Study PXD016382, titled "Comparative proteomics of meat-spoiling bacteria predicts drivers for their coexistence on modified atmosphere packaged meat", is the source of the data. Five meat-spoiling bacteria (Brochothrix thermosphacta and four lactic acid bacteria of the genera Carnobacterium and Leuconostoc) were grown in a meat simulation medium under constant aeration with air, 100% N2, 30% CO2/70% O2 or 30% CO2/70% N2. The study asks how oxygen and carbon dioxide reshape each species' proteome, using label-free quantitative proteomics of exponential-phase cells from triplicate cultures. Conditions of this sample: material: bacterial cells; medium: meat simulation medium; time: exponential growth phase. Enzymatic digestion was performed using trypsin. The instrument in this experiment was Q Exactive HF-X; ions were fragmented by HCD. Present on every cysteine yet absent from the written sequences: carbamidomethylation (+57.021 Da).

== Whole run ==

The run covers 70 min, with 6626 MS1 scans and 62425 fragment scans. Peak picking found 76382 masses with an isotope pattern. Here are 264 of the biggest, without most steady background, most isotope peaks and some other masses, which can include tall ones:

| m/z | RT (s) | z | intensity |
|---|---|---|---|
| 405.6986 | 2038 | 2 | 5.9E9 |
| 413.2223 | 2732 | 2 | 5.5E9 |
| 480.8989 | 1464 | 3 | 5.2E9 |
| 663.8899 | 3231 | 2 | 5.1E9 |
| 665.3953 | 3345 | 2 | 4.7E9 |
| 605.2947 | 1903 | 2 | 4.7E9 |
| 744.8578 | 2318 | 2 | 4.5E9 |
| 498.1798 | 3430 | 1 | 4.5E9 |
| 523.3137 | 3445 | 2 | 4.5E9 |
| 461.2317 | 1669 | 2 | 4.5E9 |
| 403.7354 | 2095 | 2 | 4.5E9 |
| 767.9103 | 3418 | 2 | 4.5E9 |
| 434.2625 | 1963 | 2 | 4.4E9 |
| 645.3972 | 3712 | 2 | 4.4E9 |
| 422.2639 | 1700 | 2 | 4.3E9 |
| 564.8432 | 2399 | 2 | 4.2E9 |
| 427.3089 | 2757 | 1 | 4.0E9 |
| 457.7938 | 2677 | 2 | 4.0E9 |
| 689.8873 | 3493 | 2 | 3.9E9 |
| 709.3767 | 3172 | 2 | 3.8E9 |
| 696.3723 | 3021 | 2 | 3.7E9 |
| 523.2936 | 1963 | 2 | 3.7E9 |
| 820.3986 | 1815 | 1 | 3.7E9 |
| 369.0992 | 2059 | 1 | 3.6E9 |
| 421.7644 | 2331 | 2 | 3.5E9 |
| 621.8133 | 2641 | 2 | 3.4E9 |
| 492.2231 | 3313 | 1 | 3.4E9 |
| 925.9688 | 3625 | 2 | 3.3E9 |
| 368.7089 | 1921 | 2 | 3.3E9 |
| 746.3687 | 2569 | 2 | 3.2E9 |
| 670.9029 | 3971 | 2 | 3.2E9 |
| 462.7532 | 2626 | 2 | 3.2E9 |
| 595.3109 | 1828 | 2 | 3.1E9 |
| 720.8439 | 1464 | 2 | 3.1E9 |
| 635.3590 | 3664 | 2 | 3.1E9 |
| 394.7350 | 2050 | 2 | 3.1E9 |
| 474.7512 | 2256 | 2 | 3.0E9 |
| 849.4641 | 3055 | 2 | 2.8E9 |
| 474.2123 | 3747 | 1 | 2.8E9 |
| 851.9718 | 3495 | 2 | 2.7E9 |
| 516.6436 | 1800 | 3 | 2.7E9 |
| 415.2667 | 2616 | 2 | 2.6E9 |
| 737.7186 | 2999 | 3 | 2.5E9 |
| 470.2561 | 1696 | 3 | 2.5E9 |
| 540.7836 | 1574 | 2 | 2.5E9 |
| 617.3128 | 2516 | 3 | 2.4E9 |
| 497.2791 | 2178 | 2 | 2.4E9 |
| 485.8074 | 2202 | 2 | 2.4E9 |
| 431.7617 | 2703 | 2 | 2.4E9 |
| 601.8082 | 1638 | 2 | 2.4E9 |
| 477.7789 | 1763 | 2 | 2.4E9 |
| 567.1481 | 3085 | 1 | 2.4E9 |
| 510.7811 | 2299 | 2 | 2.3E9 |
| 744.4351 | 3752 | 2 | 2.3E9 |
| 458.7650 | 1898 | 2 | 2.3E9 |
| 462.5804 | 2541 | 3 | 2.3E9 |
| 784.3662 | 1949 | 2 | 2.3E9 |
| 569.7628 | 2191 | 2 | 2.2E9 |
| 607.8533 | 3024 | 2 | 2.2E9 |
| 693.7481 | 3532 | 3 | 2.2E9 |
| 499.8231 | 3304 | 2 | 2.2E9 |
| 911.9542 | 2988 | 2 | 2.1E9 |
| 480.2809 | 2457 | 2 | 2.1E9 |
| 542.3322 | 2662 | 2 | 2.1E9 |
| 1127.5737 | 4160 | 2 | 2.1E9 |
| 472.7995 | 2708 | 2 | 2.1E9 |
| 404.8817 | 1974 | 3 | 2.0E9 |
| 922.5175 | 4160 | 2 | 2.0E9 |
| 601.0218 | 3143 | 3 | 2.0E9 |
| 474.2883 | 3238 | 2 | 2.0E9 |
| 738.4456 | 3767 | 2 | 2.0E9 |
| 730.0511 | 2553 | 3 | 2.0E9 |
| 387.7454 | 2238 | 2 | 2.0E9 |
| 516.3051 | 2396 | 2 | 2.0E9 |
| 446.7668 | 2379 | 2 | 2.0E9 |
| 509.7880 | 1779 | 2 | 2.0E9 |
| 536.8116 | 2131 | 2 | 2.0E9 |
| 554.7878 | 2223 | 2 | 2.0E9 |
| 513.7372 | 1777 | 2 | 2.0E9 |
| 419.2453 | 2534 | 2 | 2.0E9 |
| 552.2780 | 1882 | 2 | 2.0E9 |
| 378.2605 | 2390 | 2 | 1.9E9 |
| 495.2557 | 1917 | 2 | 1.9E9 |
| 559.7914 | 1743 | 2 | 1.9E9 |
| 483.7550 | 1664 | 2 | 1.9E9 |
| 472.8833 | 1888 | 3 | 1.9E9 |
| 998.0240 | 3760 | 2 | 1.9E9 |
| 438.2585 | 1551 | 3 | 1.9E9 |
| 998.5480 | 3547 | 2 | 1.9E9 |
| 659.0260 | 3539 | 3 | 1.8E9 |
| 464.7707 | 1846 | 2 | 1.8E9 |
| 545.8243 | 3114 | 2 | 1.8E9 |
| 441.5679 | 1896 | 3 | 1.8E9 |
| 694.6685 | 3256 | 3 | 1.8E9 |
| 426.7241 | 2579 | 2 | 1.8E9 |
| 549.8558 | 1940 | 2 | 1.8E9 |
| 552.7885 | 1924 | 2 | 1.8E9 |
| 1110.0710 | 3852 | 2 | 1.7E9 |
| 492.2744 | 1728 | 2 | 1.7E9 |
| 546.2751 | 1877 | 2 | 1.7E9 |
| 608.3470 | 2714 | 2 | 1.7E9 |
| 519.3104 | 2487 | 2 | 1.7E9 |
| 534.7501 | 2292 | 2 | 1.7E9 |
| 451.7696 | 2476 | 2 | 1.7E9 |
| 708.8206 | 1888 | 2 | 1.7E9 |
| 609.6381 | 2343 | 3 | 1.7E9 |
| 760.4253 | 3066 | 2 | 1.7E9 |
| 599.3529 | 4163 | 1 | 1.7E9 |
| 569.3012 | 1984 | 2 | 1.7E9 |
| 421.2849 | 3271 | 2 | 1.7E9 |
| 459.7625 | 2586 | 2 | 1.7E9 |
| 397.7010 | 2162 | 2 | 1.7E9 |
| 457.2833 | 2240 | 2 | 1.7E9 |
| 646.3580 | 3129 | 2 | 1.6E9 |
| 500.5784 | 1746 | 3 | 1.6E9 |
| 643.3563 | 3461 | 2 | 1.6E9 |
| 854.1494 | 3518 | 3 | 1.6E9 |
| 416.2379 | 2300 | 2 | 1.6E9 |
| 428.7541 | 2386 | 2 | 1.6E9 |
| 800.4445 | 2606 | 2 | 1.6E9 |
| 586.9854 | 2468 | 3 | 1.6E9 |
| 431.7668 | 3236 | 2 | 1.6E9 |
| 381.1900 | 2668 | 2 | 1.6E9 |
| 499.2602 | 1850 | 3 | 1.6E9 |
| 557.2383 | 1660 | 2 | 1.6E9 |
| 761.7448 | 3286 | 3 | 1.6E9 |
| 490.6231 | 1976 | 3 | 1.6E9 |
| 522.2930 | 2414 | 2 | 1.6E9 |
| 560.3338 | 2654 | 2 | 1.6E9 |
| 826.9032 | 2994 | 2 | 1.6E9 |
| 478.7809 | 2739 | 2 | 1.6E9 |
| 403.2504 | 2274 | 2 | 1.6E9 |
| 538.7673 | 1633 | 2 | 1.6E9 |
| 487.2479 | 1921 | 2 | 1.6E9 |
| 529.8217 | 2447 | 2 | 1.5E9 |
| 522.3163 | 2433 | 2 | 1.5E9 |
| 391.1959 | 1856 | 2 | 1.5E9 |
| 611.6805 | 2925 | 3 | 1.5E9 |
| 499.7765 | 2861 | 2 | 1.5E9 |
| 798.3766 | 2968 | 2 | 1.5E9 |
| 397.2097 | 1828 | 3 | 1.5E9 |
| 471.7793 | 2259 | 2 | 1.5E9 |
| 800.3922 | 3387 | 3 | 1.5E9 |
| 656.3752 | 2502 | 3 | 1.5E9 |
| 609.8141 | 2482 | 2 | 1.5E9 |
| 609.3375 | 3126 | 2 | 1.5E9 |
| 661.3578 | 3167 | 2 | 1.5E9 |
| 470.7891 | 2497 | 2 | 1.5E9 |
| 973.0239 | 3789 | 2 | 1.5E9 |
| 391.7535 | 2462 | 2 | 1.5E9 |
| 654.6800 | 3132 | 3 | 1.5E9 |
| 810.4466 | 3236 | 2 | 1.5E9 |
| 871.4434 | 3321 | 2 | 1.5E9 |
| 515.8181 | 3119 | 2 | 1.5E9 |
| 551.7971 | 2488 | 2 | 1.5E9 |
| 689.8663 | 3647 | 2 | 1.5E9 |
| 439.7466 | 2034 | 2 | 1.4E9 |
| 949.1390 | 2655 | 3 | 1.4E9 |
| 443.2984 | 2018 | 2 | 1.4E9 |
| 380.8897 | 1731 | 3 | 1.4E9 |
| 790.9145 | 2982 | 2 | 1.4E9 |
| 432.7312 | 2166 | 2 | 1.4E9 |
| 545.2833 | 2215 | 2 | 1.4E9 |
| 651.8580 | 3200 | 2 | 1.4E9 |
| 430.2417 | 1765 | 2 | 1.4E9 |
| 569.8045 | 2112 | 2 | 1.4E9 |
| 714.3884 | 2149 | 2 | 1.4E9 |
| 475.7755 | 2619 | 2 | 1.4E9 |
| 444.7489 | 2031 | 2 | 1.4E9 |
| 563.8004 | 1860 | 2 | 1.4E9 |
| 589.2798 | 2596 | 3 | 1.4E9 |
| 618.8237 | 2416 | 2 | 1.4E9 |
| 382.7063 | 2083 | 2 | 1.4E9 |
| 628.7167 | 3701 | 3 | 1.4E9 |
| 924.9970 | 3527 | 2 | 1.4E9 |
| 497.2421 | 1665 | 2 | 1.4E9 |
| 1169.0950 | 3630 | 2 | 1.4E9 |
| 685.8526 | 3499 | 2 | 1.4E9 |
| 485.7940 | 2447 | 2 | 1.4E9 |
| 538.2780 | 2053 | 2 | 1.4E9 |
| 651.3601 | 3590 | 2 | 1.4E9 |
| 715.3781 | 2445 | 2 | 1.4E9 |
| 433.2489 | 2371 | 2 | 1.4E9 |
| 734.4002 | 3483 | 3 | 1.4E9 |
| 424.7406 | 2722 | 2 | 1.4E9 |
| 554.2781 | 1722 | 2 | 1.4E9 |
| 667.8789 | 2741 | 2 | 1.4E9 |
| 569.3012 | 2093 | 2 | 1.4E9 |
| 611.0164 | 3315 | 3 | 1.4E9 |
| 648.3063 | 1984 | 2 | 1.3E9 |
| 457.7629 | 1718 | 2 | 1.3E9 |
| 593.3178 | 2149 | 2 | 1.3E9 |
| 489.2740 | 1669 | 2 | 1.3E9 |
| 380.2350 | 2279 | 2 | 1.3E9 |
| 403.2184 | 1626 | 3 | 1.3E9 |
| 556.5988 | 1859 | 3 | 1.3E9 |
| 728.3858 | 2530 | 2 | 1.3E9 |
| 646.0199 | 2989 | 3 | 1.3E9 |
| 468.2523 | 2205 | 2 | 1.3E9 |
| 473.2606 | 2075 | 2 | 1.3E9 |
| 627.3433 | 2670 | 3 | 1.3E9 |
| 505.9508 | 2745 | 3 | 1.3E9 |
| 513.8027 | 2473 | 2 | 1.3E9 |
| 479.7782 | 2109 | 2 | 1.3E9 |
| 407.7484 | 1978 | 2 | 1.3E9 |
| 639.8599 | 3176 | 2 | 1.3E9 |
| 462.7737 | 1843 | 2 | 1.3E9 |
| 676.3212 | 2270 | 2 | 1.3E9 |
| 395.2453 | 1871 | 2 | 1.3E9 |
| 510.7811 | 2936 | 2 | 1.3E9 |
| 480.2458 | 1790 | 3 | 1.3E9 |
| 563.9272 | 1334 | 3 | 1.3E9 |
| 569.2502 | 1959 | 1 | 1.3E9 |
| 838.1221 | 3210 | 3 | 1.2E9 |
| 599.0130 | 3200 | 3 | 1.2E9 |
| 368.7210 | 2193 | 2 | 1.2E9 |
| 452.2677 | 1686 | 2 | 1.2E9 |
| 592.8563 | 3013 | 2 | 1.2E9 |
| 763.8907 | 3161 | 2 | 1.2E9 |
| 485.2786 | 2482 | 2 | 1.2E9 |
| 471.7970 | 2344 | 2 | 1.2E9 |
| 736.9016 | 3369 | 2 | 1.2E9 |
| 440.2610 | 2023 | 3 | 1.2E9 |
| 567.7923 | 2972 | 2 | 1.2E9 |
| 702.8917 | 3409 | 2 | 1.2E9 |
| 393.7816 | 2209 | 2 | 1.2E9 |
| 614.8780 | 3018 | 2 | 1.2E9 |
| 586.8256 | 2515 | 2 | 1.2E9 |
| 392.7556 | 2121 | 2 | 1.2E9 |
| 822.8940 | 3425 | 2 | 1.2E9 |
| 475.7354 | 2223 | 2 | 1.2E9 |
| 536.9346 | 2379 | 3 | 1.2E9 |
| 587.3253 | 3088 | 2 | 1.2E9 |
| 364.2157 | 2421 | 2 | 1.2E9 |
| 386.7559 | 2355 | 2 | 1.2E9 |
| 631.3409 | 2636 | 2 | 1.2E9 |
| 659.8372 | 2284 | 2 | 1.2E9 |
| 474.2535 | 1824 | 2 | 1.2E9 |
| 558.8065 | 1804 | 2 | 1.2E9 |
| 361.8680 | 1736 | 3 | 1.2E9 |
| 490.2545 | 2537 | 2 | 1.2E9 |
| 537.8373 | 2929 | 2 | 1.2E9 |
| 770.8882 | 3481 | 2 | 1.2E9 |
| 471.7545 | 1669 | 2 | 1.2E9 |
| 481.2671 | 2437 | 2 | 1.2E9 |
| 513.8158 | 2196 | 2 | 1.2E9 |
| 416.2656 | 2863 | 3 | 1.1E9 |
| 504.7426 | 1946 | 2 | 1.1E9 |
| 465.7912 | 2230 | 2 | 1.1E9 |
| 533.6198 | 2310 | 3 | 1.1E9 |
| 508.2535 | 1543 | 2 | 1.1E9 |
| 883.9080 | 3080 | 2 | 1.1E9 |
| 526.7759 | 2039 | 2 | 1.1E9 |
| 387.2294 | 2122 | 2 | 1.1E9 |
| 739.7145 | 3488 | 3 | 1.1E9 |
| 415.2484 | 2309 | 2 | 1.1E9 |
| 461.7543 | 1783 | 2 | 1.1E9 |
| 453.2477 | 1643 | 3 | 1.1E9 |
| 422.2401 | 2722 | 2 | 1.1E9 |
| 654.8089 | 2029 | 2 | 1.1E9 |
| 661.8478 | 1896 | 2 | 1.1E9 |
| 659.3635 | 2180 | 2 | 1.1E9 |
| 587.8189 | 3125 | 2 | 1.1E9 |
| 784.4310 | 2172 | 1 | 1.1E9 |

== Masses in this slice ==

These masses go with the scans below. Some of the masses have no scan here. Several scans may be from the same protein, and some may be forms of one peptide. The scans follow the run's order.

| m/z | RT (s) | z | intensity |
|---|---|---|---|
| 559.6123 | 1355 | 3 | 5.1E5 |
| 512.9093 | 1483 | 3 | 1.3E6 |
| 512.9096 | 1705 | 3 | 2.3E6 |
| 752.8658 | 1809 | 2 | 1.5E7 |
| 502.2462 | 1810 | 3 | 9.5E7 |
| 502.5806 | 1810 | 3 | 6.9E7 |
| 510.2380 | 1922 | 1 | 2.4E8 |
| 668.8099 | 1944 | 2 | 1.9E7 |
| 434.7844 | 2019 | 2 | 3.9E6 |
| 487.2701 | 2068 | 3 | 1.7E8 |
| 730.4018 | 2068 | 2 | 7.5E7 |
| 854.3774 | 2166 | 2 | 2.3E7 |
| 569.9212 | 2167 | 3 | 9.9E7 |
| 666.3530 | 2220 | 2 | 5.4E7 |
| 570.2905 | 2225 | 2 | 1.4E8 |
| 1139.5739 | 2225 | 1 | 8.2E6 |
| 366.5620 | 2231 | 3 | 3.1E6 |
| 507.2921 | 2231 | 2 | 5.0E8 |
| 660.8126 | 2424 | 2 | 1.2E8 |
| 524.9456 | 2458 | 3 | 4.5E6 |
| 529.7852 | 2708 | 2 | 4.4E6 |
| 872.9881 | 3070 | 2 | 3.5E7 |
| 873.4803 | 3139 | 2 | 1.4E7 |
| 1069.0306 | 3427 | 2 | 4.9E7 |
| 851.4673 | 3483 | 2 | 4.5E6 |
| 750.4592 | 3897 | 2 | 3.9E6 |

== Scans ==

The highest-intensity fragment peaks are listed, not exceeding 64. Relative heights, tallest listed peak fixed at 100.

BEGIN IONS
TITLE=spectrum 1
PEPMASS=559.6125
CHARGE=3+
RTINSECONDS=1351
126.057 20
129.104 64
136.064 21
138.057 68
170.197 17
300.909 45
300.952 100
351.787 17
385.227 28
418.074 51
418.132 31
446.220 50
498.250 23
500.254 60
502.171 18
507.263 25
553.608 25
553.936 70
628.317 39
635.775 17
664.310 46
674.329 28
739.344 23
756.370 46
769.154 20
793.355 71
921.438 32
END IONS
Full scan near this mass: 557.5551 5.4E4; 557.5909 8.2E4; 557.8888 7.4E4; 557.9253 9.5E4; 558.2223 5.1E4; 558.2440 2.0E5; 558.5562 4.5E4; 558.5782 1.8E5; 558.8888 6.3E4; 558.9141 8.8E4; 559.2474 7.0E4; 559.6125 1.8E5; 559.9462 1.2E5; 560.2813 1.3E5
Marked peaks: 664.31 y5; 793.36 y6; 921.44 y7; 385.23 b3; 500.25 b4; 628.32 b5; 756.37 b6; 507.26 b8++; 446.22 y3-H2O; 739.34 b6-NH3; 498.25 b8-H2O++; 553.61 p-H2O+++; 553.94 p-NH3+++
First choice: RIDDQQKEEAW[+15.9949]SR
Chance of being right: 0.70
Lower-ranked matches: none of these (0.30)
Source protein: LysM peptidoglycan-binding domain-containing protein (RAK27_17495, A0AAW9KE95), if the peptide is right

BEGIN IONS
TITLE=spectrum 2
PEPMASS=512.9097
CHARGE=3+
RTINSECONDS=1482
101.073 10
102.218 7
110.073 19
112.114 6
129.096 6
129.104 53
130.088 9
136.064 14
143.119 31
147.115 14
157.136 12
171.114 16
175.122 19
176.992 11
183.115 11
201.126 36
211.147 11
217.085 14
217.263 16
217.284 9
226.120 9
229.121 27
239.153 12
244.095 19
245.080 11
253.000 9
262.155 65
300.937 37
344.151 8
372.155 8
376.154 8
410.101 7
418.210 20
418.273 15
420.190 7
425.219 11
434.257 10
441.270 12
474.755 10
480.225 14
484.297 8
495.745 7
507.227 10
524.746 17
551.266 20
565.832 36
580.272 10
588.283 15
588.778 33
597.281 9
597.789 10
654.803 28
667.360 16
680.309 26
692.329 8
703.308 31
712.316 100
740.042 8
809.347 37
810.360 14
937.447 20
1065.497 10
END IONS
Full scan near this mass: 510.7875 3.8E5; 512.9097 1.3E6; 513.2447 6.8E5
Marked peaks: 175.12 y1; 262.16 y2; 480.23 y3; 551.27 y4; 680.31 y5; 809.35 y6; 937.45 y7; 1065.50 y8; 597.28 y9++; 654.80 y10++; 712.32 y11++; 229.12 b2; 344.15 b3; 524.75 y8-NH3++; 588.28 y9-H2O++; 588.78 y9-NH3++; 703.31 y11-H2O++; 201.13 a2; 507.23 p-NH3+++; 244.10 int(DQ); 372.16 int(DQQ); 101.07 immonium Q; 597.79 y9++ isotope
First choice: IDDQQKEEAW[+31.9898]SR
Chance of being right: 0.90
Source protein: LysM peptidoglycan-binding domain-containing protein (RAK27_17495, A0AAW9KE95)

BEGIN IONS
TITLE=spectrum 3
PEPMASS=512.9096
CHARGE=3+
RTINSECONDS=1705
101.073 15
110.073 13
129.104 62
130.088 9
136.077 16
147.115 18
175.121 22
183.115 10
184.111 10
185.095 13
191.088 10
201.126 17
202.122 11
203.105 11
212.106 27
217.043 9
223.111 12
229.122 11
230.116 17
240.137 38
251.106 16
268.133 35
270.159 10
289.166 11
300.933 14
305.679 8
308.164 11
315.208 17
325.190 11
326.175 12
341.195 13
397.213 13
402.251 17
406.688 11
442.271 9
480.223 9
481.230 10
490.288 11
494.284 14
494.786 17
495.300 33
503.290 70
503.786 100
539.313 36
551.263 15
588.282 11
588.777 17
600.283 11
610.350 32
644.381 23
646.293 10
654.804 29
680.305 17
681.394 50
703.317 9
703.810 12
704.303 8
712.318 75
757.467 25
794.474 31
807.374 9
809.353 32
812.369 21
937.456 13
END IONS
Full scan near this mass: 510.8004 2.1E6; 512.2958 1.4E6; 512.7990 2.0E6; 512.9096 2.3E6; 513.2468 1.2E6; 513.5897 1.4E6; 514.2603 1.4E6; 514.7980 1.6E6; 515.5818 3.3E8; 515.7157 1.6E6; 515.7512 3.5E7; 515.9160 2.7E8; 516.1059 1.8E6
The same precursor as scan 2, but 4 min later. The peaks in common include scan 2's y1, y3, y4, y5, y6, y7, y10++ and y11++.
Marked peaks: 175.12 y1; 480.22 y3; 551.26 y4; 680.31 y5; 809.35 y6; 937.46 y7; 654.80 y10++; 712.32 y11++; 229.12 b2; 588.28 y9-H2O++; 588.78 y9-NH3++; 646.29 y10-NH3++; 703.32 y11-H2O++; 703.81 y11-NH3++; 201.13 a2; 101.07 immonium Q
First choice: IDDQQKEEAW[+31.9898]SR
Chance of being right: 0.85
Lower-ranked matches: none of these (0.15)
Source protein: LysM peptidoglycan-binding domain-containing protein (RAK27_17495, A0AAW9KE95)

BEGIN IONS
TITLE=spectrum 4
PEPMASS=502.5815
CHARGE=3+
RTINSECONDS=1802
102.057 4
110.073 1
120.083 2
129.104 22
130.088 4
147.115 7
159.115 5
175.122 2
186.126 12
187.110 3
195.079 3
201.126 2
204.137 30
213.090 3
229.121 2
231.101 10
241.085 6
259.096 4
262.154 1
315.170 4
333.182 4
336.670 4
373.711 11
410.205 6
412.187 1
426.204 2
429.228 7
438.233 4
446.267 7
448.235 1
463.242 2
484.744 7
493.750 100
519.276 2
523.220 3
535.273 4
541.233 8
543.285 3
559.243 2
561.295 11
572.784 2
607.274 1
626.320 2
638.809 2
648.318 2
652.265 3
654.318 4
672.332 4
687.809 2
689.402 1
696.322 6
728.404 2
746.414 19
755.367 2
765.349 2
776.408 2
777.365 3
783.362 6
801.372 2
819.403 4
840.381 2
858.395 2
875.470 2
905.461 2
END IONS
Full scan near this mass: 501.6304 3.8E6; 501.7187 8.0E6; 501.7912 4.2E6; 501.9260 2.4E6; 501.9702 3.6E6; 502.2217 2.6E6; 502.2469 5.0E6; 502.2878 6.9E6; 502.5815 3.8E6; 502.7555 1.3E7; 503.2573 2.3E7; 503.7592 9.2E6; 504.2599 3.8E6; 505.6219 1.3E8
Marked peaks: 175.12 y1; 262.15 y2; 448.24 y3; 519.28 y4; 648.32 y5; 777.37 y6; 905.46 y7; 638.81 y10++; 696.32 y11++; 229.12 b2; 572.78 y9-NH3++; 687.81 y11-NH3++; 840.38 b7-NH3; 201.13 a2; 102.06 immonium E
First choice: IDDQQKEEAWSR isolated at M+1
Chance of being right: 0.90
Source protein: LysM peptidoglycan-binding domain-containing protein (RAK27_17495, A0AAW9KE95)

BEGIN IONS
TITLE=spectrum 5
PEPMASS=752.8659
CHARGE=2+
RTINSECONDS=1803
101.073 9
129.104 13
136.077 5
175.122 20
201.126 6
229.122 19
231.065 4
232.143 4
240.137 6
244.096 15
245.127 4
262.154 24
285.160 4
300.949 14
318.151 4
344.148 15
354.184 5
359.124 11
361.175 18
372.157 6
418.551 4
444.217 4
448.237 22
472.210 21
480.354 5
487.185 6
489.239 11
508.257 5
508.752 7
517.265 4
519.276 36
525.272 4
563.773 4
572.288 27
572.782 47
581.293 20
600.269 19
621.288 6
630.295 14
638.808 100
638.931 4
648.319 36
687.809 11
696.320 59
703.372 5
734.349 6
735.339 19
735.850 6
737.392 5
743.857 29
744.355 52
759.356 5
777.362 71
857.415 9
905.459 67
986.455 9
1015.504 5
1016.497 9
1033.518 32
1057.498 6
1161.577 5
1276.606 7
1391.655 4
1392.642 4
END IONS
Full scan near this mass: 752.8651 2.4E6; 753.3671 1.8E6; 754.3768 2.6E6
Compared with scan 3, the neutral mass is about 31.99 Da lighter. The peaks in common include that scan's b2 and y1. Shifted by that mass: that scan's y3 to 448.24, y4 to 519.28, y5 to 648.32, y6 to 777.36, y7 to 905.46.
Marked peaks: 175.12 y1; 262.15 y2; 448.24 y3; 519.28 y4; 648.32 y5; 777.36 y6; 905.46 y7; 1033.52 y8; 517.27 y8++; 1161.58 y9; 581.29 y9++; 1276.61 y10; 638.81 y10++; 1391.66 y11; 696.32 y11++; 229.12 b2; 344.15 b3; 472.21 b4; 600.27 b5; 857.42 b7; 986.46 b8; 1057.50 b9; 245.13 y2-NH3; 759.36 y6-H2O; 1015.50 y8-H2O; 1016.50 y8-NH3; 508.26 y8-H2O++; 508.75 y8-NH3++; 572.29 y9-H2O++; 572.78 y9-NH3++; 630.30 y10-NH3++; 687.81 y11-NH3++; 201.13 a2; 444.22 a4; 743.86 p-H2O++; 744.36 p-NH3++; 231.07 int(DD); 244.10 int(DQ); 359.12 int(DDQ); 372.16 int(DQQ); 487.19 int(DDQQ); 101.07 immonium Q
First choice: IDDQQKEEAWSR
Chance of being right: 0.99
Source protein: LysM peptidoglycan-binding domain-containing protein (RAK27_17495, A0AAW9KE95)

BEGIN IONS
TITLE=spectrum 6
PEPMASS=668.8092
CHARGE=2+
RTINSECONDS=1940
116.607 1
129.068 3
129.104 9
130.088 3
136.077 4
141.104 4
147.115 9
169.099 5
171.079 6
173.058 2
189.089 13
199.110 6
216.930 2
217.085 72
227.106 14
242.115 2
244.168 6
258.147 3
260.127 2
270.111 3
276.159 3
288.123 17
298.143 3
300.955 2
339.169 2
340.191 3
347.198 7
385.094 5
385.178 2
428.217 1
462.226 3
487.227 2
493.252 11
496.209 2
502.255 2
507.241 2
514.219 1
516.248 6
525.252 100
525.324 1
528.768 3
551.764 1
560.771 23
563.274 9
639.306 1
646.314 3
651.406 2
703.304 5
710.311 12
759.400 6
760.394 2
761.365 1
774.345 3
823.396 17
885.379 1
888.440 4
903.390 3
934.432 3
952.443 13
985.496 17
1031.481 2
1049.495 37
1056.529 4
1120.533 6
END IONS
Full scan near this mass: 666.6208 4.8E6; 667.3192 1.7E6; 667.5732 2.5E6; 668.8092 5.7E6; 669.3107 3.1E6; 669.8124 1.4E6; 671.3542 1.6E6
Marked peaks: 147.12 y1; 276.16 y2; 347.20 y3; 462.23 y4; 563.27 y5; 710.31 y6; 823.40 y7; 952.44 y8; 1049.50 y9; 525.25 y9++; 1120.53 y10; 560.77 y10++; 217.09 b2; 288.12 b3; 385.18 b4; 514.22 b5; 774.35 b7; 129.10 y1-H2O; 130.09 y1-NH3; 258.15 y2-H2O; 646.31 y6-CH4SO; 759.40 y7-CH4SO; 888.44 y8-CH4SO; 934.43 y8-H2O; 985.50 y9-CH4SO; 1031.48 y9-H2O; 493.25 y9-CH4SO++; 516.25 y9-H2O++; 1056.53 y10-CH4SO; 528.77 y10-CH4SO++; 551.76 y10-H2O++; 270.11 b3-H2O; 496.21 b5-H2O; 189.09 a2; 260.13 a3; 141.10 int(AP-CO); 169.10 int(AP); 199.11 int(PE-CO); 227.11 int(PE); 298.14 int(APE); 340.19 int(PEL); 487.23 int(PELM[+15.9949]); 703.30 int(PELM[+15.9949]TD)
First choice: TDAPELM[+15.9949]TDAEK
Chance of being right: 0.99
Source protein: LTA synthase family protein (RAK27_01145, A0AAW9K4K4)

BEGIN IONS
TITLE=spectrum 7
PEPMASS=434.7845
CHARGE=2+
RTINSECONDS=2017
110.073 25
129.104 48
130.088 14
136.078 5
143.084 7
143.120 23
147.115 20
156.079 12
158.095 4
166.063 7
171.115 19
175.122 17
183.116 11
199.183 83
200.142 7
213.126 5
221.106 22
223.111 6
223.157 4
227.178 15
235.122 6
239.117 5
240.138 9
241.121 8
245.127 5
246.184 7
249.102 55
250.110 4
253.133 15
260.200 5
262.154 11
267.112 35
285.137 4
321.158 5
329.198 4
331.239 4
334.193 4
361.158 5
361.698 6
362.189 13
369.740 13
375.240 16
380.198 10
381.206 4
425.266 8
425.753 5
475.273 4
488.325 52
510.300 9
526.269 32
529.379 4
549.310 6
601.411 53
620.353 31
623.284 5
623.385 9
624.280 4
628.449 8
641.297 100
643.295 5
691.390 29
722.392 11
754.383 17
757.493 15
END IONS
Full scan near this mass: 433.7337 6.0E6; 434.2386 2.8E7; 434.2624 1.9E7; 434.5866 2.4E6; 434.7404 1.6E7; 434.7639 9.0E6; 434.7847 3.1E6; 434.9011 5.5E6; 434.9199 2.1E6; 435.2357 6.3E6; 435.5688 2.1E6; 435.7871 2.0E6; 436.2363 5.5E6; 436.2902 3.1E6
Marked peaks: 147.12 y1; 246.18 y2; 510.30 b5; 623.39 b6; 130.09 y1-NH3
First choice: EVALPIVK
Chance of being right: 0.50
Lower-ranked matches: none of these (0.50)
Source protein: Cell division protein (CNY62_05150, A0A1D2L4Y5, Brochothrix thermosphacta), if the peptide is right

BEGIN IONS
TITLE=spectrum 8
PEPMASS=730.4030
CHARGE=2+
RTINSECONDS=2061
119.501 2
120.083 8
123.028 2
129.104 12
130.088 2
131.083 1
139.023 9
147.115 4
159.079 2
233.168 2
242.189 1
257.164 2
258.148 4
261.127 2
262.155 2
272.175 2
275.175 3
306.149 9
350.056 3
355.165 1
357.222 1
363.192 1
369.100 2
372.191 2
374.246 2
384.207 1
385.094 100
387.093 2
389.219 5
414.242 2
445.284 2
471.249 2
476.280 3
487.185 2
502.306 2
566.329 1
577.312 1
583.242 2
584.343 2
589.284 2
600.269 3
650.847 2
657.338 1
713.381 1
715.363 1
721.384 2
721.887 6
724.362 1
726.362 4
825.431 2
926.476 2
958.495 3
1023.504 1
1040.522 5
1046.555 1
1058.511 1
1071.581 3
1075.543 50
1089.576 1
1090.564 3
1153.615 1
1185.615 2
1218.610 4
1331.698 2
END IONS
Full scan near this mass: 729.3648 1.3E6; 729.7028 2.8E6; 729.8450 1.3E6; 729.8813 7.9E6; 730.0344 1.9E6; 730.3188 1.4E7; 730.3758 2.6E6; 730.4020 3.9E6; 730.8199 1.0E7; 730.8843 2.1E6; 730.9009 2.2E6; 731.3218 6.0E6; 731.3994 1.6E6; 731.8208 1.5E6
Marked peaks: 147.12 y1; 275.18 y2; 389.22 y3; 502.31 y4; 1046.56 y9; 1218.61 y11; 1331.70 y12; 242.19 b2; 414.24 b4; 958.50 b9; 1071.58 b10; 1185.62 b11; 129.10 y1-H2O; 130.09 y1-NH3; 257.16 y2-H2O; 258.15 y2-NH3; 372.19 y3-NH3; 721.89 p-NH3++
First choice: KLGDENTSLINQK
Chance of being right: 0.99
Source protein: LTA synthase family protein (RAK27_01145, A0AAW9K4K4)
Probably co-isolated: SAFINTVHNAEQK (2+), giving 159.08 b2; 306.15 b3; 726.36 y6; 825.43 y7; 926.48 y8; 1040.52 y9; 1153.62 y10

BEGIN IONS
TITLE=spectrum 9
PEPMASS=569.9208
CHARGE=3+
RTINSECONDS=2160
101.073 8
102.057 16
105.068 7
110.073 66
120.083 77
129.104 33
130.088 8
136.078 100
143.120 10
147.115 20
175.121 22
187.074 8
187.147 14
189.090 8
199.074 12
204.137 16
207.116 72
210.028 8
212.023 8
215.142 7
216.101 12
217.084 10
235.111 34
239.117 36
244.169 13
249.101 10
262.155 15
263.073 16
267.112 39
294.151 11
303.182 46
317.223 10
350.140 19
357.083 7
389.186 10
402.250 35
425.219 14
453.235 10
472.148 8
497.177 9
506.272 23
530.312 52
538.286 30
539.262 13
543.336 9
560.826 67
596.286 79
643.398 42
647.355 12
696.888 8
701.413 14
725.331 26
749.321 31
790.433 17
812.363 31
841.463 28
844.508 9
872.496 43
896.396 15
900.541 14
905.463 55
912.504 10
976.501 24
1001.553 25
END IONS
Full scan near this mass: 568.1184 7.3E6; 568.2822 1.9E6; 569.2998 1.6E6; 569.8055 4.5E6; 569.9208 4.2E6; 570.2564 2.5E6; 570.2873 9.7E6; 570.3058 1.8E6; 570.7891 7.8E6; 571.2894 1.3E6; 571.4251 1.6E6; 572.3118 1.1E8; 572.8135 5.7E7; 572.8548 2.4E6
Marked peaks: 175.12 y1; 262.16 y2; 425.22 y3; 539.26 y4; 596.29 y5; 725.33 y6; 812.36 y7; 749.32 b7; 896.40 b8; 102.06 immonium E; 120.08 immonium F; 136.08 immonium Y
First choice: KFDDEGGFSEGNYSR
Chance of being right: 0.99
Source protein: LysM peptidoglycan-binding domain-containing protein (RAK27_17495, A0AAW9KE95)
Probably co-isolated: YADM[+15.9949]LQVGAR (2+), giving 235.11 b2; 303.18 y3; 350.14 b3; 402.25 y4; 497.18 b4; 530.31 y5; 643.40 y6; 790.43 y7; 905.46 y8; 976.50 y9

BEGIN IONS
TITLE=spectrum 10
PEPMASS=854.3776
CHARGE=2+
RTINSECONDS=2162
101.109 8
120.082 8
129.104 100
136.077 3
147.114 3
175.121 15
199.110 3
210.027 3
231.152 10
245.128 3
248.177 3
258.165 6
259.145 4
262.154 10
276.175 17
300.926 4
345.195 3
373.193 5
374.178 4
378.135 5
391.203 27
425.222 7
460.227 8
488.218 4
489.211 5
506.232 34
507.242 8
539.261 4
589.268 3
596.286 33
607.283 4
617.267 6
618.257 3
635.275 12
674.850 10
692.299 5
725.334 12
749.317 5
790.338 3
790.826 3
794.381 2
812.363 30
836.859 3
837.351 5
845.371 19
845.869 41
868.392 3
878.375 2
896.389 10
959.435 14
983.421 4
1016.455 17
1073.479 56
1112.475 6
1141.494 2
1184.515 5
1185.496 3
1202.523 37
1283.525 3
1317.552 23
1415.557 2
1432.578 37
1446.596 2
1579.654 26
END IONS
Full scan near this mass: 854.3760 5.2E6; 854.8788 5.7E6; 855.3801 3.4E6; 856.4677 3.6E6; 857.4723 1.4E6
The same neutral mass as scan 9, in a different charge state and at about the same time. Shared peaks include that scan's b8, y1, y2, y3, y4, y5, y6 and y7.
Marked peaks: 175.12 y1; 262.15 y2; 425.22 y3; 539.26 y4; 596.29 y5; 725.33 y6; 812.36 y7; 959.44 y8; 1016.46 y9; 1073.48 y10; 1202.52 y11; 1317.55 y12; 1432.58 y13; 1579.65 y14; 276.18 b2; 391.20 b3; 506.23 b4; 635.28 b5; 692.30 b6; 749.32 b7; 896.39 b8; 983.42 b9; 1112.48 b10; 1283.53 b12; 1446.60 b13; 245.13 y2-NH3; 1184.52 y11-H2O; 1185.50 y11-NH3; 1415.56 y13-NH3; 258.17 b2-H2O; 259.15 b2-NH3; 373.19 b3-H2O; 374.18 b3-NH3; 488.22 b4-H2O; 617.27 b5-H2O; 878.38 b8-H2O; 101.11 a1; 248.18 a2; 607.28 a5; 868.39 a8; 845.37 p-H2O++; 845.87 p-NH3++; 378.14 int(FDD); 120.08 immonium F; 136.08 immonium Y
First choice: KFDDEGGFSEGNYSR
Chance of being right: 0.99
Source protein: LysM peptidoglycan-binding domain-containing protein (RAK27_17495, A0AAW9KE95)

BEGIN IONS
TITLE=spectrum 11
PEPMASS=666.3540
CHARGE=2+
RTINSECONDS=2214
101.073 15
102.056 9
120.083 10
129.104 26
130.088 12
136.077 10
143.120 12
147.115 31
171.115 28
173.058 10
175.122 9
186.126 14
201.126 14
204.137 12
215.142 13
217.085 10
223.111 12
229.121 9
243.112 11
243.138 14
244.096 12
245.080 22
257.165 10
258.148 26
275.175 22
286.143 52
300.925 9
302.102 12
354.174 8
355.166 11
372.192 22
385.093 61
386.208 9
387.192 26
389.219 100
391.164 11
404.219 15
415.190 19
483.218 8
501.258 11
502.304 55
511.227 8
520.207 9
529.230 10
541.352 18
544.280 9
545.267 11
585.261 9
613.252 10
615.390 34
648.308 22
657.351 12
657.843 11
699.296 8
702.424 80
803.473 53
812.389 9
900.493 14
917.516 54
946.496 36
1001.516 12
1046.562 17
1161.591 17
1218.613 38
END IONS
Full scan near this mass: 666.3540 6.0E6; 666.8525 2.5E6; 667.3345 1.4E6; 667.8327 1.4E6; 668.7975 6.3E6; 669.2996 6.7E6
Compared with scan 8, the neutral mass is about 128.10 Da lighter. Shared peaks include scan 8's y1, y2, y3, y4, y9 and y11. Shifted by that mass: scan 8's b4 to 286.14 (b3 here).
Marked peaks: 147.12 y1; 275.18 y2; 389.22 y3; 502.30 y4; 615.39 y5; 702.42 y6; 803.47 y7; 917.52 y8; 1046.56 y9; 1161.59 y10; 1218.61 y11; 171.12 b2; 286.14 b3; 415.19 b4; 529.23 b5; 129.10 y1-H2O; 130.09 y1-NH3; 257.17 y2-H2O; 372.19 y3-NH3; 900.49 y8-NH3; 511.23 b5-H2O; 613.25 b6-NH3; 699.30 b7-H2O; 812.39 b8-H2O; 143.12 a2; 258.15 a3; 387.19 a4; 657.35 p-H2O++; 657.84 p-NH3++; 173.06 int(GD); 201.13 int(SL); 217.09 int(DE-CO); 243.11 int(NQ); 244.10 int(EN); 245.08 int(DE); 302.10 int(GDE); 101.07 immonium Q; 102.06 immonium E
First choice: LGDENTSLINQK
Chance of being right: 0.99
Source protein: LTA synthase family protein (RAK27_01145, A0AAW9K4K4)

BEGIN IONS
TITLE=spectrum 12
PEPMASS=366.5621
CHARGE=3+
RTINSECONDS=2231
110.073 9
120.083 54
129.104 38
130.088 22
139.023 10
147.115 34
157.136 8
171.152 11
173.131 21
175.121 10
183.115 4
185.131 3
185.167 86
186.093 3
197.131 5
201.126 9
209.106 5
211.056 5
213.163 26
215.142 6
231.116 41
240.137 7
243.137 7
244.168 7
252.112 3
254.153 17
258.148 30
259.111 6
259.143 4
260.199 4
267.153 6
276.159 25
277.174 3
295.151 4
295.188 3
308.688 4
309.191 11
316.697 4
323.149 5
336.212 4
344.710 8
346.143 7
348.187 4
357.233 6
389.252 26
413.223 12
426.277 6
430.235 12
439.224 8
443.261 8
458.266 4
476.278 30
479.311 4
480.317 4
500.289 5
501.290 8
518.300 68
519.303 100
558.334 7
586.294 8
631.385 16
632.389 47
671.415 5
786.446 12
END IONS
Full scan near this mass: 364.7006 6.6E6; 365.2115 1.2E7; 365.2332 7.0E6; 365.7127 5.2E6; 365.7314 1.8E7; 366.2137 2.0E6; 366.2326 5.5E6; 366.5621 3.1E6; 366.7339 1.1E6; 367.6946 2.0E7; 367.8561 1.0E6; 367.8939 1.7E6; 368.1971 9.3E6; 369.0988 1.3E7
Marked peaks: 147.12 y1; 276.16 y2; 430.24 y4; 558.33 y5; 671.42 y6; 336.21 y6++; 786.45 y7; 443.26 y8++; 213.16 b2; 129.10 y1-H2O; 130.09 y1-NH3; 258.15 y2-H2O; 185.17 a2
First choice: IVVDIKGPEK
Chance of being right: 0.99
Source protein: ABC transporter ATP-binding protein (RAK27_06770, A0AAW9JPH3)

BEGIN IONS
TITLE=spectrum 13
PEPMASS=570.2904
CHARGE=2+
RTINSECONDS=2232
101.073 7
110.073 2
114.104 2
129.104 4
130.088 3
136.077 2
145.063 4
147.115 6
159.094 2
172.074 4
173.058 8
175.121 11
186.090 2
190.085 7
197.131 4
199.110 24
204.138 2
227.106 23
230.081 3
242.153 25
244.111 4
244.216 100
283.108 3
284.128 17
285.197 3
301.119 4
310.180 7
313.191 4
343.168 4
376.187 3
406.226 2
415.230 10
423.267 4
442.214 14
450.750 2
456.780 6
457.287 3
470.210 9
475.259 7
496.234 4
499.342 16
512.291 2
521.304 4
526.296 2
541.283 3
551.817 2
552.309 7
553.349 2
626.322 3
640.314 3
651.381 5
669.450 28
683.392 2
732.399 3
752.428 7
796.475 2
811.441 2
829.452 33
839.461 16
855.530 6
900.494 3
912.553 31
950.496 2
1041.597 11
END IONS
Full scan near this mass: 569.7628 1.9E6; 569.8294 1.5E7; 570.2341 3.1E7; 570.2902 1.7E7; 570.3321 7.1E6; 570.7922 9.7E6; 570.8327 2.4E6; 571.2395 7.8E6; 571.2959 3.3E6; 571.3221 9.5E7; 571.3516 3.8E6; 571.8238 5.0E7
Marked peaks: 147.12 y1; 310.18 y2; 423.27 y3; 552.31 y4; 651.38 y5; 752.43 y6; 839.46 y7; 173.06 b2; 301.12 b3; 129.10 y1-H2O; 130.09 y1-NH3; 950.50 y8-NH3; 475.26 y8-H2O++; 283.11 b3-H2O; 145.06 a2; 101.07 immonium Q; 136.08 immonium Y
First choice: DGQSTVELYK
Chance of being right: 0.99
Source protein: LTA synthase family protein (RAK27_01145, A0AAW9K4K4)

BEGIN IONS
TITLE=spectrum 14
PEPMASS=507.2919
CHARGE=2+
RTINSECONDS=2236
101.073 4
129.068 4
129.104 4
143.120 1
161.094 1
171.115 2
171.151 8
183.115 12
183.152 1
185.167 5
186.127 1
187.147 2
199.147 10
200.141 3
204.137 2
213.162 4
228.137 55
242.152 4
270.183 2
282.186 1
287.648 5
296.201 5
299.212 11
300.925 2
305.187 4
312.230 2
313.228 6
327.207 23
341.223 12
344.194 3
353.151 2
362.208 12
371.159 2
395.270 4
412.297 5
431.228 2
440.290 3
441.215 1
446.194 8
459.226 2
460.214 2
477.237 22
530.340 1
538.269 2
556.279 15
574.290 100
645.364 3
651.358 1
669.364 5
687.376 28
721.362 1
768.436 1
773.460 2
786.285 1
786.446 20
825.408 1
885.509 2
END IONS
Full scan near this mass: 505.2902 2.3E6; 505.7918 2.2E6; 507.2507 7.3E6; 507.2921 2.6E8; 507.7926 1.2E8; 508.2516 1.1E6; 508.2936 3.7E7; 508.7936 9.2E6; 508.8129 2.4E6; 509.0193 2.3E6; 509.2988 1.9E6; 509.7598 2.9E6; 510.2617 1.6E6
Marked peaks: none
First choice: no confident match

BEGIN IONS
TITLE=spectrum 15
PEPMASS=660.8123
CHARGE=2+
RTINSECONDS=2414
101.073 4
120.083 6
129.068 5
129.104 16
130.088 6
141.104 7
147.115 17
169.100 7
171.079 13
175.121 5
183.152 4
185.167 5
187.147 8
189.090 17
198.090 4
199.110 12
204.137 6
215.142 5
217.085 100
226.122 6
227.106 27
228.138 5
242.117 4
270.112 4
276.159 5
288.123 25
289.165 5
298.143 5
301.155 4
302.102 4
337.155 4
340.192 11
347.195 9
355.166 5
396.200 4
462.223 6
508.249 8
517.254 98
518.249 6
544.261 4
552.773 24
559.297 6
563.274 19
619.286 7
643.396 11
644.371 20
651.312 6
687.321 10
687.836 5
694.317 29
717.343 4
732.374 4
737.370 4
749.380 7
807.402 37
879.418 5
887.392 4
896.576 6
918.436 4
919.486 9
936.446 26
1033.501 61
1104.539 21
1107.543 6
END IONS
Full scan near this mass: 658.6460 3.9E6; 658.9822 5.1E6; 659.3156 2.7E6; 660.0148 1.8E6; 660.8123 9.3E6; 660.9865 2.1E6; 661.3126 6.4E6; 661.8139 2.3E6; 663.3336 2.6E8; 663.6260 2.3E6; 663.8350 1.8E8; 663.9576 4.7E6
Compared with scan 6, the neutral mass is about 15.99 Da lighter. Shared peaks include scan 6's b2, b3, y1, y2, y3, y4 and y5. Moved by the same mass, divided by the ion's charge: scan 6's y6 to 694.32, y7 to 807.40, y8 to 936.45, y9 to 1033.50, y9++ to 517.25.
Marked peaks: 147.12 y1; 276.16 y2; 347.20 y3; 462.22 y4; 563.27 y5; 694.32 y6; 807.40 y7; 936.45 y8; 1033.50 y9; 517.25 y9++; 1104.54 y10; 552.77 y10++; 217.09 b2; 288.12 b3; 129.10 y1-H2O; 130.09 y1-NH3; 918.44 y8-H2O; 508.25 y9-H2O++; 544.26 y10-NH3++; 270.11 b3-H2O; 189.09 a2; 141.10 int(AP-CO); 169.10 int(AP); 199.11 int(PE-CO); 227.11 int(PE); 298.14 int(APE); 340.19 int(PEL)
First choice: TDAPELMTDAEK
Chance of being right: 0.99
Source protein: LTA synthase family protein (RAK27_01145, A0AAW9K4K4)

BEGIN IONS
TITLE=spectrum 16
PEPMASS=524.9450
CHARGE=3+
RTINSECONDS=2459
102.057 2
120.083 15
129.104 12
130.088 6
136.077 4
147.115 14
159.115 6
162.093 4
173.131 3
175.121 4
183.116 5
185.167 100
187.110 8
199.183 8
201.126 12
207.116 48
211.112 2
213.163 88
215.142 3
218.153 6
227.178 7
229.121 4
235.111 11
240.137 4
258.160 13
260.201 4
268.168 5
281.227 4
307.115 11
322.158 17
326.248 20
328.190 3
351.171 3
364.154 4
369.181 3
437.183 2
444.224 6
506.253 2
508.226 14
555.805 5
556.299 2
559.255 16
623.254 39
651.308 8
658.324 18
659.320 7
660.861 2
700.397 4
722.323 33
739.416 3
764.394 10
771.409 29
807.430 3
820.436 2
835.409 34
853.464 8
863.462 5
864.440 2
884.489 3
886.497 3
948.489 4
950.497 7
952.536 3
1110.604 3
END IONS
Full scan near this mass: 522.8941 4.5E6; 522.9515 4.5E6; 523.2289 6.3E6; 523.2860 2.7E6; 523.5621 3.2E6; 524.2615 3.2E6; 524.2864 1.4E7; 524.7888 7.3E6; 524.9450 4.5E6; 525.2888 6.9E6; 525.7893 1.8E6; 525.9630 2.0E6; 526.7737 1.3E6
Marked peaks: 147.12 y1; 260.20 y2; 739.42 y6; 853.46 y7; 952.54 y8; 1110.60 y10; 555.81 y10++; 235.11 b2; 364.15 b3; 129.10 y1-H2O; 130.09 y1-NH3; 660.86 y12-H2O++; 207.12 a2; 102.06 immonium E; 120.08 immonium F
First choice: SFEVGTVNENHVLK
Chance of being right: 0.99
Source protein: ABC transporter ATP-binding protein (RAK27_06770, A0AAW9JPH3)
Probably co-isolated: VLLVDADM[+15.9949]R (2+), giving 175.12 y1; 213.16 b2; 322.16 y2; 326.25 b3; 508.23 y4; 623.25 y5; 722.32 y6; 835.41 y7; 948.49 y8

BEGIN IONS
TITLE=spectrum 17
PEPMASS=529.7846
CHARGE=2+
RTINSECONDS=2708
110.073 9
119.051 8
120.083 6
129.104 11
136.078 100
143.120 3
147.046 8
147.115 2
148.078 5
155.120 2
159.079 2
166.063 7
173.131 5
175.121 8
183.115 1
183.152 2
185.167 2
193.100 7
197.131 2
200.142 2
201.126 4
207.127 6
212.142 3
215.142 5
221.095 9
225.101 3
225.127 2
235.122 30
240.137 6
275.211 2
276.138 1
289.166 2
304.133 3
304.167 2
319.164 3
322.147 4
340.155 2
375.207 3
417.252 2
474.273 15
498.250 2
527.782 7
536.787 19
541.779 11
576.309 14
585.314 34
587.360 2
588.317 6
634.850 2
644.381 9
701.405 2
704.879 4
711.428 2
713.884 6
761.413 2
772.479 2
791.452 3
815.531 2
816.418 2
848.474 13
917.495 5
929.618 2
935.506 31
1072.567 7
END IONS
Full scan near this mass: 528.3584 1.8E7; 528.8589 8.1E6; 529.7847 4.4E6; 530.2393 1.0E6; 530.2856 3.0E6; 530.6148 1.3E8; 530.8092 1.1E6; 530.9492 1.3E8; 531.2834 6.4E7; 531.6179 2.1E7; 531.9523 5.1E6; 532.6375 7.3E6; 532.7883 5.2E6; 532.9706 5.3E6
Marked peaks: 175.12 y1; 289.17 y2; 588.32 y5; 701.41 y6; 225.13 b2-H2O; 340.16 b3-H2O; 215.14 a2
First choice: ELDLGLENR
Chance of being right: 0.90
Source protein: ABC transporter ATP-binding protein (RAK27_06770, A0AAW9JPH3)

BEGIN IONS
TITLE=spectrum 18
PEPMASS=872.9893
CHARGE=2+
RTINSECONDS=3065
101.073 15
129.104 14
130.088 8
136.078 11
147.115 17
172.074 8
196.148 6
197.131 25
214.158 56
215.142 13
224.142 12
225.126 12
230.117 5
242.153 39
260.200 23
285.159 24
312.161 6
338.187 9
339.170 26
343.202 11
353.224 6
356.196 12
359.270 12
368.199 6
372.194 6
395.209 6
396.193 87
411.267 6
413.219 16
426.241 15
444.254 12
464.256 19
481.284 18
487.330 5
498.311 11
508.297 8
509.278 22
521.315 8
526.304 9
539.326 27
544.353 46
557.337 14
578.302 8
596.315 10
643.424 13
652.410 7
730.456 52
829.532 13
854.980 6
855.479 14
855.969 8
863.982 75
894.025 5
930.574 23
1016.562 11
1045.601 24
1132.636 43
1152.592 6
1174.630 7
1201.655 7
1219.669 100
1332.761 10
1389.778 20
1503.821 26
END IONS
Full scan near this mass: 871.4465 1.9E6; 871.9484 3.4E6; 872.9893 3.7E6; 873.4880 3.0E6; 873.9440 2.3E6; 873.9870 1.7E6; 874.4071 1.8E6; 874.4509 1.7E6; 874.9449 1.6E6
Marked peaks: 147.12 y1; 260.20 y2; 359.27 y3; 487.33 y4; 544.35 y5; 643.42 y6; 730.46 y7; 829.53 y8; 930.57 y9; 1045.60 y10; 1132.64 y11; 1219.67 y12; 1332.76 y13; 1389.78 y14; 1503.82 y15; 242.15 b2; 356.20 b3; 413.22 b4; 526.30 b5; 129.10 y1-H2O; 130.09 y1-NH3; 1201.66 y12-H2O; 224.14 b2-H2O; 225.13 b2-NH3; 338.19 b3-H2O; 339.17 b3-NH3; 395.21 b4-H2O; 396.19 b4-NH3; 508.30 b5-H2O; 509.28 b5-NH3; 596.32 b6-NH3; 101.07 a1; 214.16 a2; 498.31 a5; 863.98 p-H2O++; 172.07 int(NG); 285.16 int(LNG); 343.20 int(VSVG); 372.19 int(NGLS)
First choice: QLNGLSSDTVSVGQVLK
Chance of being right: 0.99
Source protein: LysM peptidoglycan-binding domain-containing protein (RAK27_17495, A0AAW9KE95)

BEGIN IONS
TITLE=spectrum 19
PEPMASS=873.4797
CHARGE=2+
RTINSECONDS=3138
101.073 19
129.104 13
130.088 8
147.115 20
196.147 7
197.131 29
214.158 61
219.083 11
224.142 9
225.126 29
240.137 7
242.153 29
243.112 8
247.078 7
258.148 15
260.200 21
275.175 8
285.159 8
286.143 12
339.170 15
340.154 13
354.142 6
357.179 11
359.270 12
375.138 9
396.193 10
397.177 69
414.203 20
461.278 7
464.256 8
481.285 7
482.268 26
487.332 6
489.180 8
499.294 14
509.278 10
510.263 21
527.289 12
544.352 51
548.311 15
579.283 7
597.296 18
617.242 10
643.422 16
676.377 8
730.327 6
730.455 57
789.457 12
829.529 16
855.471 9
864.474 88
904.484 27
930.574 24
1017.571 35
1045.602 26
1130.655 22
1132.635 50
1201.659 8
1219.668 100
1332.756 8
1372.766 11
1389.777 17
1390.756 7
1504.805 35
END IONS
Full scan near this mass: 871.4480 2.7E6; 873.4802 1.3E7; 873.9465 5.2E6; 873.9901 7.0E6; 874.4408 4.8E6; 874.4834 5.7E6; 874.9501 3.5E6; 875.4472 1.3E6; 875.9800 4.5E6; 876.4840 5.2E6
Compared with scan 18, this peptide measures about 0.98 Da heavier. Shared peaks include scan 18's y7, y8, y9, y10, y11, y12, y13 and y14. Moved by the same mass: that scan's b3 to 357.18, b4 to 414.20, b5 to 527.29, y15 to 1504.81.
Marked peaks: 147.12 y1; 260.20 y2; 359.27 y3; 487.33 y4; 544.35 y5; 643.42 y6; 730.46 y7; 829.53 y8; 930.57 y9; 1045.60 y10; 1132.64 y11; 1219.67 y12; 1332.76 y13; 1389.78 y14; 1504.81 y15; 242.15 b2; 357.18 b3; 414.20 b4; 527.29 b5; 129.10 y1-H2O; 130.09 y1-NH3; 1201.66 y12-H2O; 224.14 b2-H2O; 225.13 b2-NH3; 339.17 b3-H2O; 340.15 b3-NH3; 396.19 b4-H2O; 397.18 b4-NH3; 509.28 b5-H2O; 510.26 b5-NH3; 597.30 b6-NH3; 101.07 a1; 214.16 a2; 499.29 a5; 864.47 p-H2O++; 240.14 int(GLS-H2O); 258.15 int(GLS); 285.16 int(VGQ); 286.14 int(LN[+0.9840]G)
First choice: QLN[+0.9840]GLSSDTVSVGQVLK
Chance of being right: 0.99
Source protein: LysM peptidoglycan-binding domain-containing protein (RAK27_17495, A0AAW9KE95)

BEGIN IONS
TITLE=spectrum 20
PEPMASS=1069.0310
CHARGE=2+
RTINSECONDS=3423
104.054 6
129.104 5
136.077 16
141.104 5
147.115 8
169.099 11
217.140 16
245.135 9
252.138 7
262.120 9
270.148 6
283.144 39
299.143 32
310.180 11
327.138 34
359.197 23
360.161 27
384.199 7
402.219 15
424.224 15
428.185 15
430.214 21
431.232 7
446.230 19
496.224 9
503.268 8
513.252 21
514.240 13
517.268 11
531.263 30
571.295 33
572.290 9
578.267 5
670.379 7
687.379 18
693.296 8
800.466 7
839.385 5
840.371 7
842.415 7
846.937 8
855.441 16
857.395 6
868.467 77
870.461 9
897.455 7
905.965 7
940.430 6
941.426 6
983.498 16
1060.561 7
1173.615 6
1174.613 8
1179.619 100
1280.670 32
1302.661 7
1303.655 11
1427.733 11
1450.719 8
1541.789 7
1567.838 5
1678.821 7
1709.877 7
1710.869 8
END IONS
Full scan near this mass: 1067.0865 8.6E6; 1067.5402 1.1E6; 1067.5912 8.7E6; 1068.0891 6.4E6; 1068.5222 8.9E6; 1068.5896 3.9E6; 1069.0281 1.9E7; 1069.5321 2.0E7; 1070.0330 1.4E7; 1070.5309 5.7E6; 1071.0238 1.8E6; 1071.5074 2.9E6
Marked peaks: 147.12 y1; 310.18 y2; 424.22 y3; 571.30 y4; 868.47 y7; 983.50 y8; 1179.62 y10; 1280.67 y11; 1427.73 y12; 1541.79 y13; 1709.88 y15; 855.44 y15++; 905.97 y16++; 327.14 b2; 428.19 b3; 857.40 b7; 129.10 y1-H2O; 897.46 y16-NH3++; 578.27 b5-H2O; 693.30 b6-NH3; 839.39 b7-H2O; 840.37 b7-NH3; 940.43 b8-H2O; 299.14 a2; 141.10 int(PA-CO); 169.10 int(PA); 252.14 int(TPA-H2O); 262.12 int(NF); 270.15 int(TPA); 283.14 int(PAN); 430.21 int(PANF); 531.26 int(PANFT); 136.08 immonium Y; 941.43 b8-H2O isotope; 1710.87 y15 isotope
First choice: YYTPANFTPVDPTVFNYK
Chance of being right: 0.99
Source protein: LTA synthase family protein (RAK27_01145, A0AAW9K4K4)
Probably co-isolated: MIDVNNFENMQIGLASPDK (2+), giving 245.14 b2; 359.20 y3; 360.16 b3; 446.23 y4; 517.27 y5; 687.38 y7; 800.47 y8; 1173.62 y11; 1302.66 y12

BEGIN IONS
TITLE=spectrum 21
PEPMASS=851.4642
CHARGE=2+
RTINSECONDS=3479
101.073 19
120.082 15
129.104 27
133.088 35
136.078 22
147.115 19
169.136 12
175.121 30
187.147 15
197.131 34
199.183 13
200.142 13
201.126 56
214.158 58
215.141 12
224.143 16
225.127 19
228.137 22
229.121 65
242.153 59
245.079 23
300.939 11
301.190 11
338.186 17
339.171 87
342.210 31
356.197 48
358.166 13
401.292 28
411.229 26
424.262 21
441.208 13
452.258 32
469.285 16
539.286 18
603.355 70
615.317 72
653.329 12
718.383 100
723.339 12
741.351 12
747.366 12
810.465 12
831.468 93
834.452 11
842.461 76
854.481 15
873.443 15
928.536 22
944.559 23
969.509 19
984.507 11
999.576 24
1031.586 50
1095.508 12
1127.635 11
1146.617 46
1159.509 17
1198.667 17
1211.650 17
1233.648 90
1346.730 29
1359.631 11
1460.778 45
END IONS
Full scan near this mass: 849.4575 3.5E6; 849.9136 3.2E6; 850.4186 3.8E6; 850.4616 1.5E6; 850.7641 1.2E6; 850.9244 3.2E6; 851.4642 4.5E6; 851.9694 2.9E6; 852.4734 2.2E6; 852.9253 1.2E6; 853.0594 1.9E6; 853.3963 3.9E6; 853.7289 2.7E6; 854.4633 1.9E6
Marked peaks: 175.12 y1; 401.29 y3; 603.36 y5; 718.38 y6; 831.47 y7; 944.56 y8; 1031.59 y9; 1146.62 y10; 1233.65 y11; 1346.73 y12; 1460.78 y13; 242.15 b2; 356.20 b3; 469.29 b4; 224.14 b2-H2O; 225.13 b2-NH3; 338.19 b3-H2O; 339.17 b3-NH3; 452.26 b4-NH3; 539.29 b5-NH3; 653.33 b6-H2O; 741.35 b7-NH3; 101.07 a1; 214.16 a2; 842.46 p-H2O++; 200.14 int(LN-CO); 201.13 int(LS); 228.14 int(LN); 229.12 int(IN[+0.9840])
First choice: QLNLSDSIIN[+0.9840]SDLLR
Chance of being right: 0.99
Source protein: LTA synthase family protein (RAK27_01145, A0AAW9K4K4)

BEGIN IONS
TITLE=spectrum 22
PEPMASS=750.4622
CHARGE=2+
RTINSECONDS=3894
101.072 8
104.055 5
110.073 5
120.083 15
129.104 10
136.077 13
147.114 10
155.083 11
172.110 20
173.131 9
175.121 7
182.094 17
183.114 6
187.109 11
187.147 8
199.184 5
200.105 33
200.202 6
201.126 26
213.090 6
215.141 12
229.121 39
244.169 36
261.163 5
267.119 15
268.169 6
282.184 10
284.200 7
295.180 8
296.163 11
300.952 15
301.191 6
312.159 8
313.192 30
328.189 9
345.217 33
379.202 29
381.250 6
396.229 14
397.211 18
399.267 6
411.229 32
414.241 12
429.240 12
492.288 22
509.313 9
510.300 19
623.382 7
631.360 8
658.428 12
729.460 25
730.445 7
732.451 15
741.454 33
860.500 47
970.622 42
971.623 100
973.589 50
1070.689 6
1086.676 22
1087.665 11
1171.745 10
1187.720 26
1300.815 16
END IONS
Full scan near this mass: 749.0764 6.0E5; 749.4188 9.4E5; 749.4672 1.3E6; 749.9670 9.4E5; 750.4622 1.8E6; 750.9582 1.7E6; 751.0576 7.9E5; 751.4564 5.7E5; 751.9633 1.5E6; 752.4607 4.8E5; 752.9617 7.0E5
Marked peaks: 147.11 y1; 244.17 y2; 345.22 y3; 658.43 y6; 729.46 y7; 860.50 y8; 973.59 y9; 1086.68 y10; 1187.72 y11; 1300.82 y12; 200.11 b2; 313.19 b3; 414.24 b4; 129.10 y1-H2O; 328.19 y3-NH3; 182.09 b2-H2O; 295.18 b3-H2O; 296.16 b3-NH3; 396.23 b4-H2O; 397.21 b4-NH3; 509.31 b5-H2O; 510.30 b5-NH3; 623.38 b6-NH3; 101.07 a1; 172.11 a2; 741.45 p-H2O++; 173.13 int(VT-CO); 183.11 int(VT-H2O); 187.15 int(LT-CO); 201.13 int(VT); 215.14 int(LT); 399.27 int(ALTL); 104.06 immonium M
First choice: QALTLLMATLVTPK
Chance of being right: 0.90
Source protein: ABC transporter ATP-binding protein (RAK27_06770, A0AAW9JPH3)

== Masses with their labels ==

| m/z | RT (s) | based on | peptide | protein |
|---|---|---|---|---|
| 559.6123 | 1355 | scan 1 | RIDDQQKEEAW[+15.9949]SR (uncertain) | LysM peptidoglycan-binding domain-containing protein (A0AAW9KE95), if the peptide is right |
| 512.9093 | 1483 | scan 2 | IDDQQKEEAW[+31.9898]SR | LysM peptidoglycan-binding domain-containing protein (A0AAW9KE95) |
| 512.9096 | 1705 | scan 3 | IDDQQKEEAW[+31.9898]SR | LysM peptidoglycan-binding domain-containing protein (A0AAW9KE95) |
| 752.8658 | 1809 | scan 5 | IDDQQKEEAWSR | LysM peptidoglycan-binding domain-containing protein (A0AAW9KE95) |
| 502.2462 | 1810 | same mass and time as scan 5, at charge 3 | IDDQQKEEAWSR | LysM peptidoglycan-binding domain-containing protein (A0AAW9KE95) |
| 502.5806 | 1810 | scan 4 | IDDQQKEEAWSR isolated at M+1 | LysM peptidoglycan-binding domain-containing protein (A0AAW9KE95) |
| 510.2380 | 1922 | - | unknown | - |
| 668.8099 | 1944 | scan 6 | TDAPELM[+15.9949]TDAEK | LTA synthase family protein (A0AAW9K4K4) |
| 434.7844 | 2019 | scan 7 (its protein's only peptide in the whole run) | EVALPIVK (only a guess) | Cell division protein (A0A1D2L4Y5), if the peptide is right (rests on one peptide) |
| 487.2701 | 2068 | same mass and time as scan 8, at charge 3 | KLGDENTSLINQK | LTA synthase family protein (A0AAW9K4K4) |
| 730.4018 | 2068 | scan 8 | KLGDENTSLINQK | LTA synthase family protein (A0AAW9K4K4) |
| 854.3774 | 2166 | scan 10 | KFDDEGGFSEGNYSR | LysM peptidoglycan-binding domain-containing protein (A0AAW9KE95) |
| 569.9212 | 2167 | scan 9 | KFDDEGGFSEGNYSR | LysM peptidoglycan-binding domain-containing protein (A0AAW9KE95) |
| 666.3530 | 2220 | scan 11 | LGDENTSLINQK | LTA synthase family protein (A0AAW9K4K4) |
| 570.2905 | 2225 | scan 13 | DGQSTVELYK | LTA synthase family protein (A0AAW9K4K4) |
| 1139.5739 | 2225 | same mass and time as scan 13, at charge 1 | DGQSTVELYK | LTA synthase family protein (A0AAW9K4K4) |
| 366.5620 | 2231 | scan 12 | IVVDIKGPEK | ABC transporter ATP-binding protein (A0AAW9JPH3) |
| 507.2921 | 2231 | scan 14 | unknown | - |
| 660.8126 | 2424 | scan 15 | TDAPELMTDAEK | LTA synthase family protein (A0AAW9K4K4) |
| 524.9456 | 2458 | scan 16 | SFEVGTVNENHVLK | ABC transporter ATP-binding protein (A0AAW9JPH3) |
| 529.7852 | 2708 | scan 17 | ELDLGLENR | ABC transporter ATP-binding protein (A0AAW9JPH3) |
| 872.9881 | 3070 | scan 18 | QLNGLSSDTVSVGQVLK | LysM peptidoglycan-binding domain-containing protein (A0AAW9KE95) |
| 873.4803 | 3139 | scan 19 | QLN[+0.9840]GLSSDTVSVGQVLK | LysM peptidoglycan-binding domain-containing protein (A0AAW9KE95) |
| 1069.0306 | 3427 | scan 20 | YYTPANFTPVDPTVFNYK | LTA synthase family protein (A0AAW9K4K4) |
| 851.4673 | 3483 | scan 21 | QLNLSDSIIN[+0.9840]SDLLR | LTA synthase family protein (A0AAW9K4K4) |
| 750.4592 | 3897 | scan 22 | QALTLLMATLVTPK | ABC transporter ATP-binding protein (A0AAW9JPH3) |

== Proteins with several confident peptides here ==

- Scans 2, 3, 4, 5, 9, 10, 18 and 19: 3 peptides of LysM peptidoglycan-binding domain-containing protein (RAK27_17495, A0AAW9KE95). These scans cover residues 6-32 and 175-191 of its 193 residues. Scan 1 may belong here too.
- Scans 6, 8, 11, 13, 15, 20 and 21: 6 peptides of LTA synthase family protein (RAK27_01145, A0AAW9K4K4). These scans cover residues 627-659 and 671-705 of its 724 residues.
- Scans 12, 16, 17 and 22: 4 peptides of ABC transporter ATP-binding protein (RAK27_06770, A0AAW9JPH3). These scans cover residues 13-26, 136-144, 158-171 and 230-239 of its 267 residues.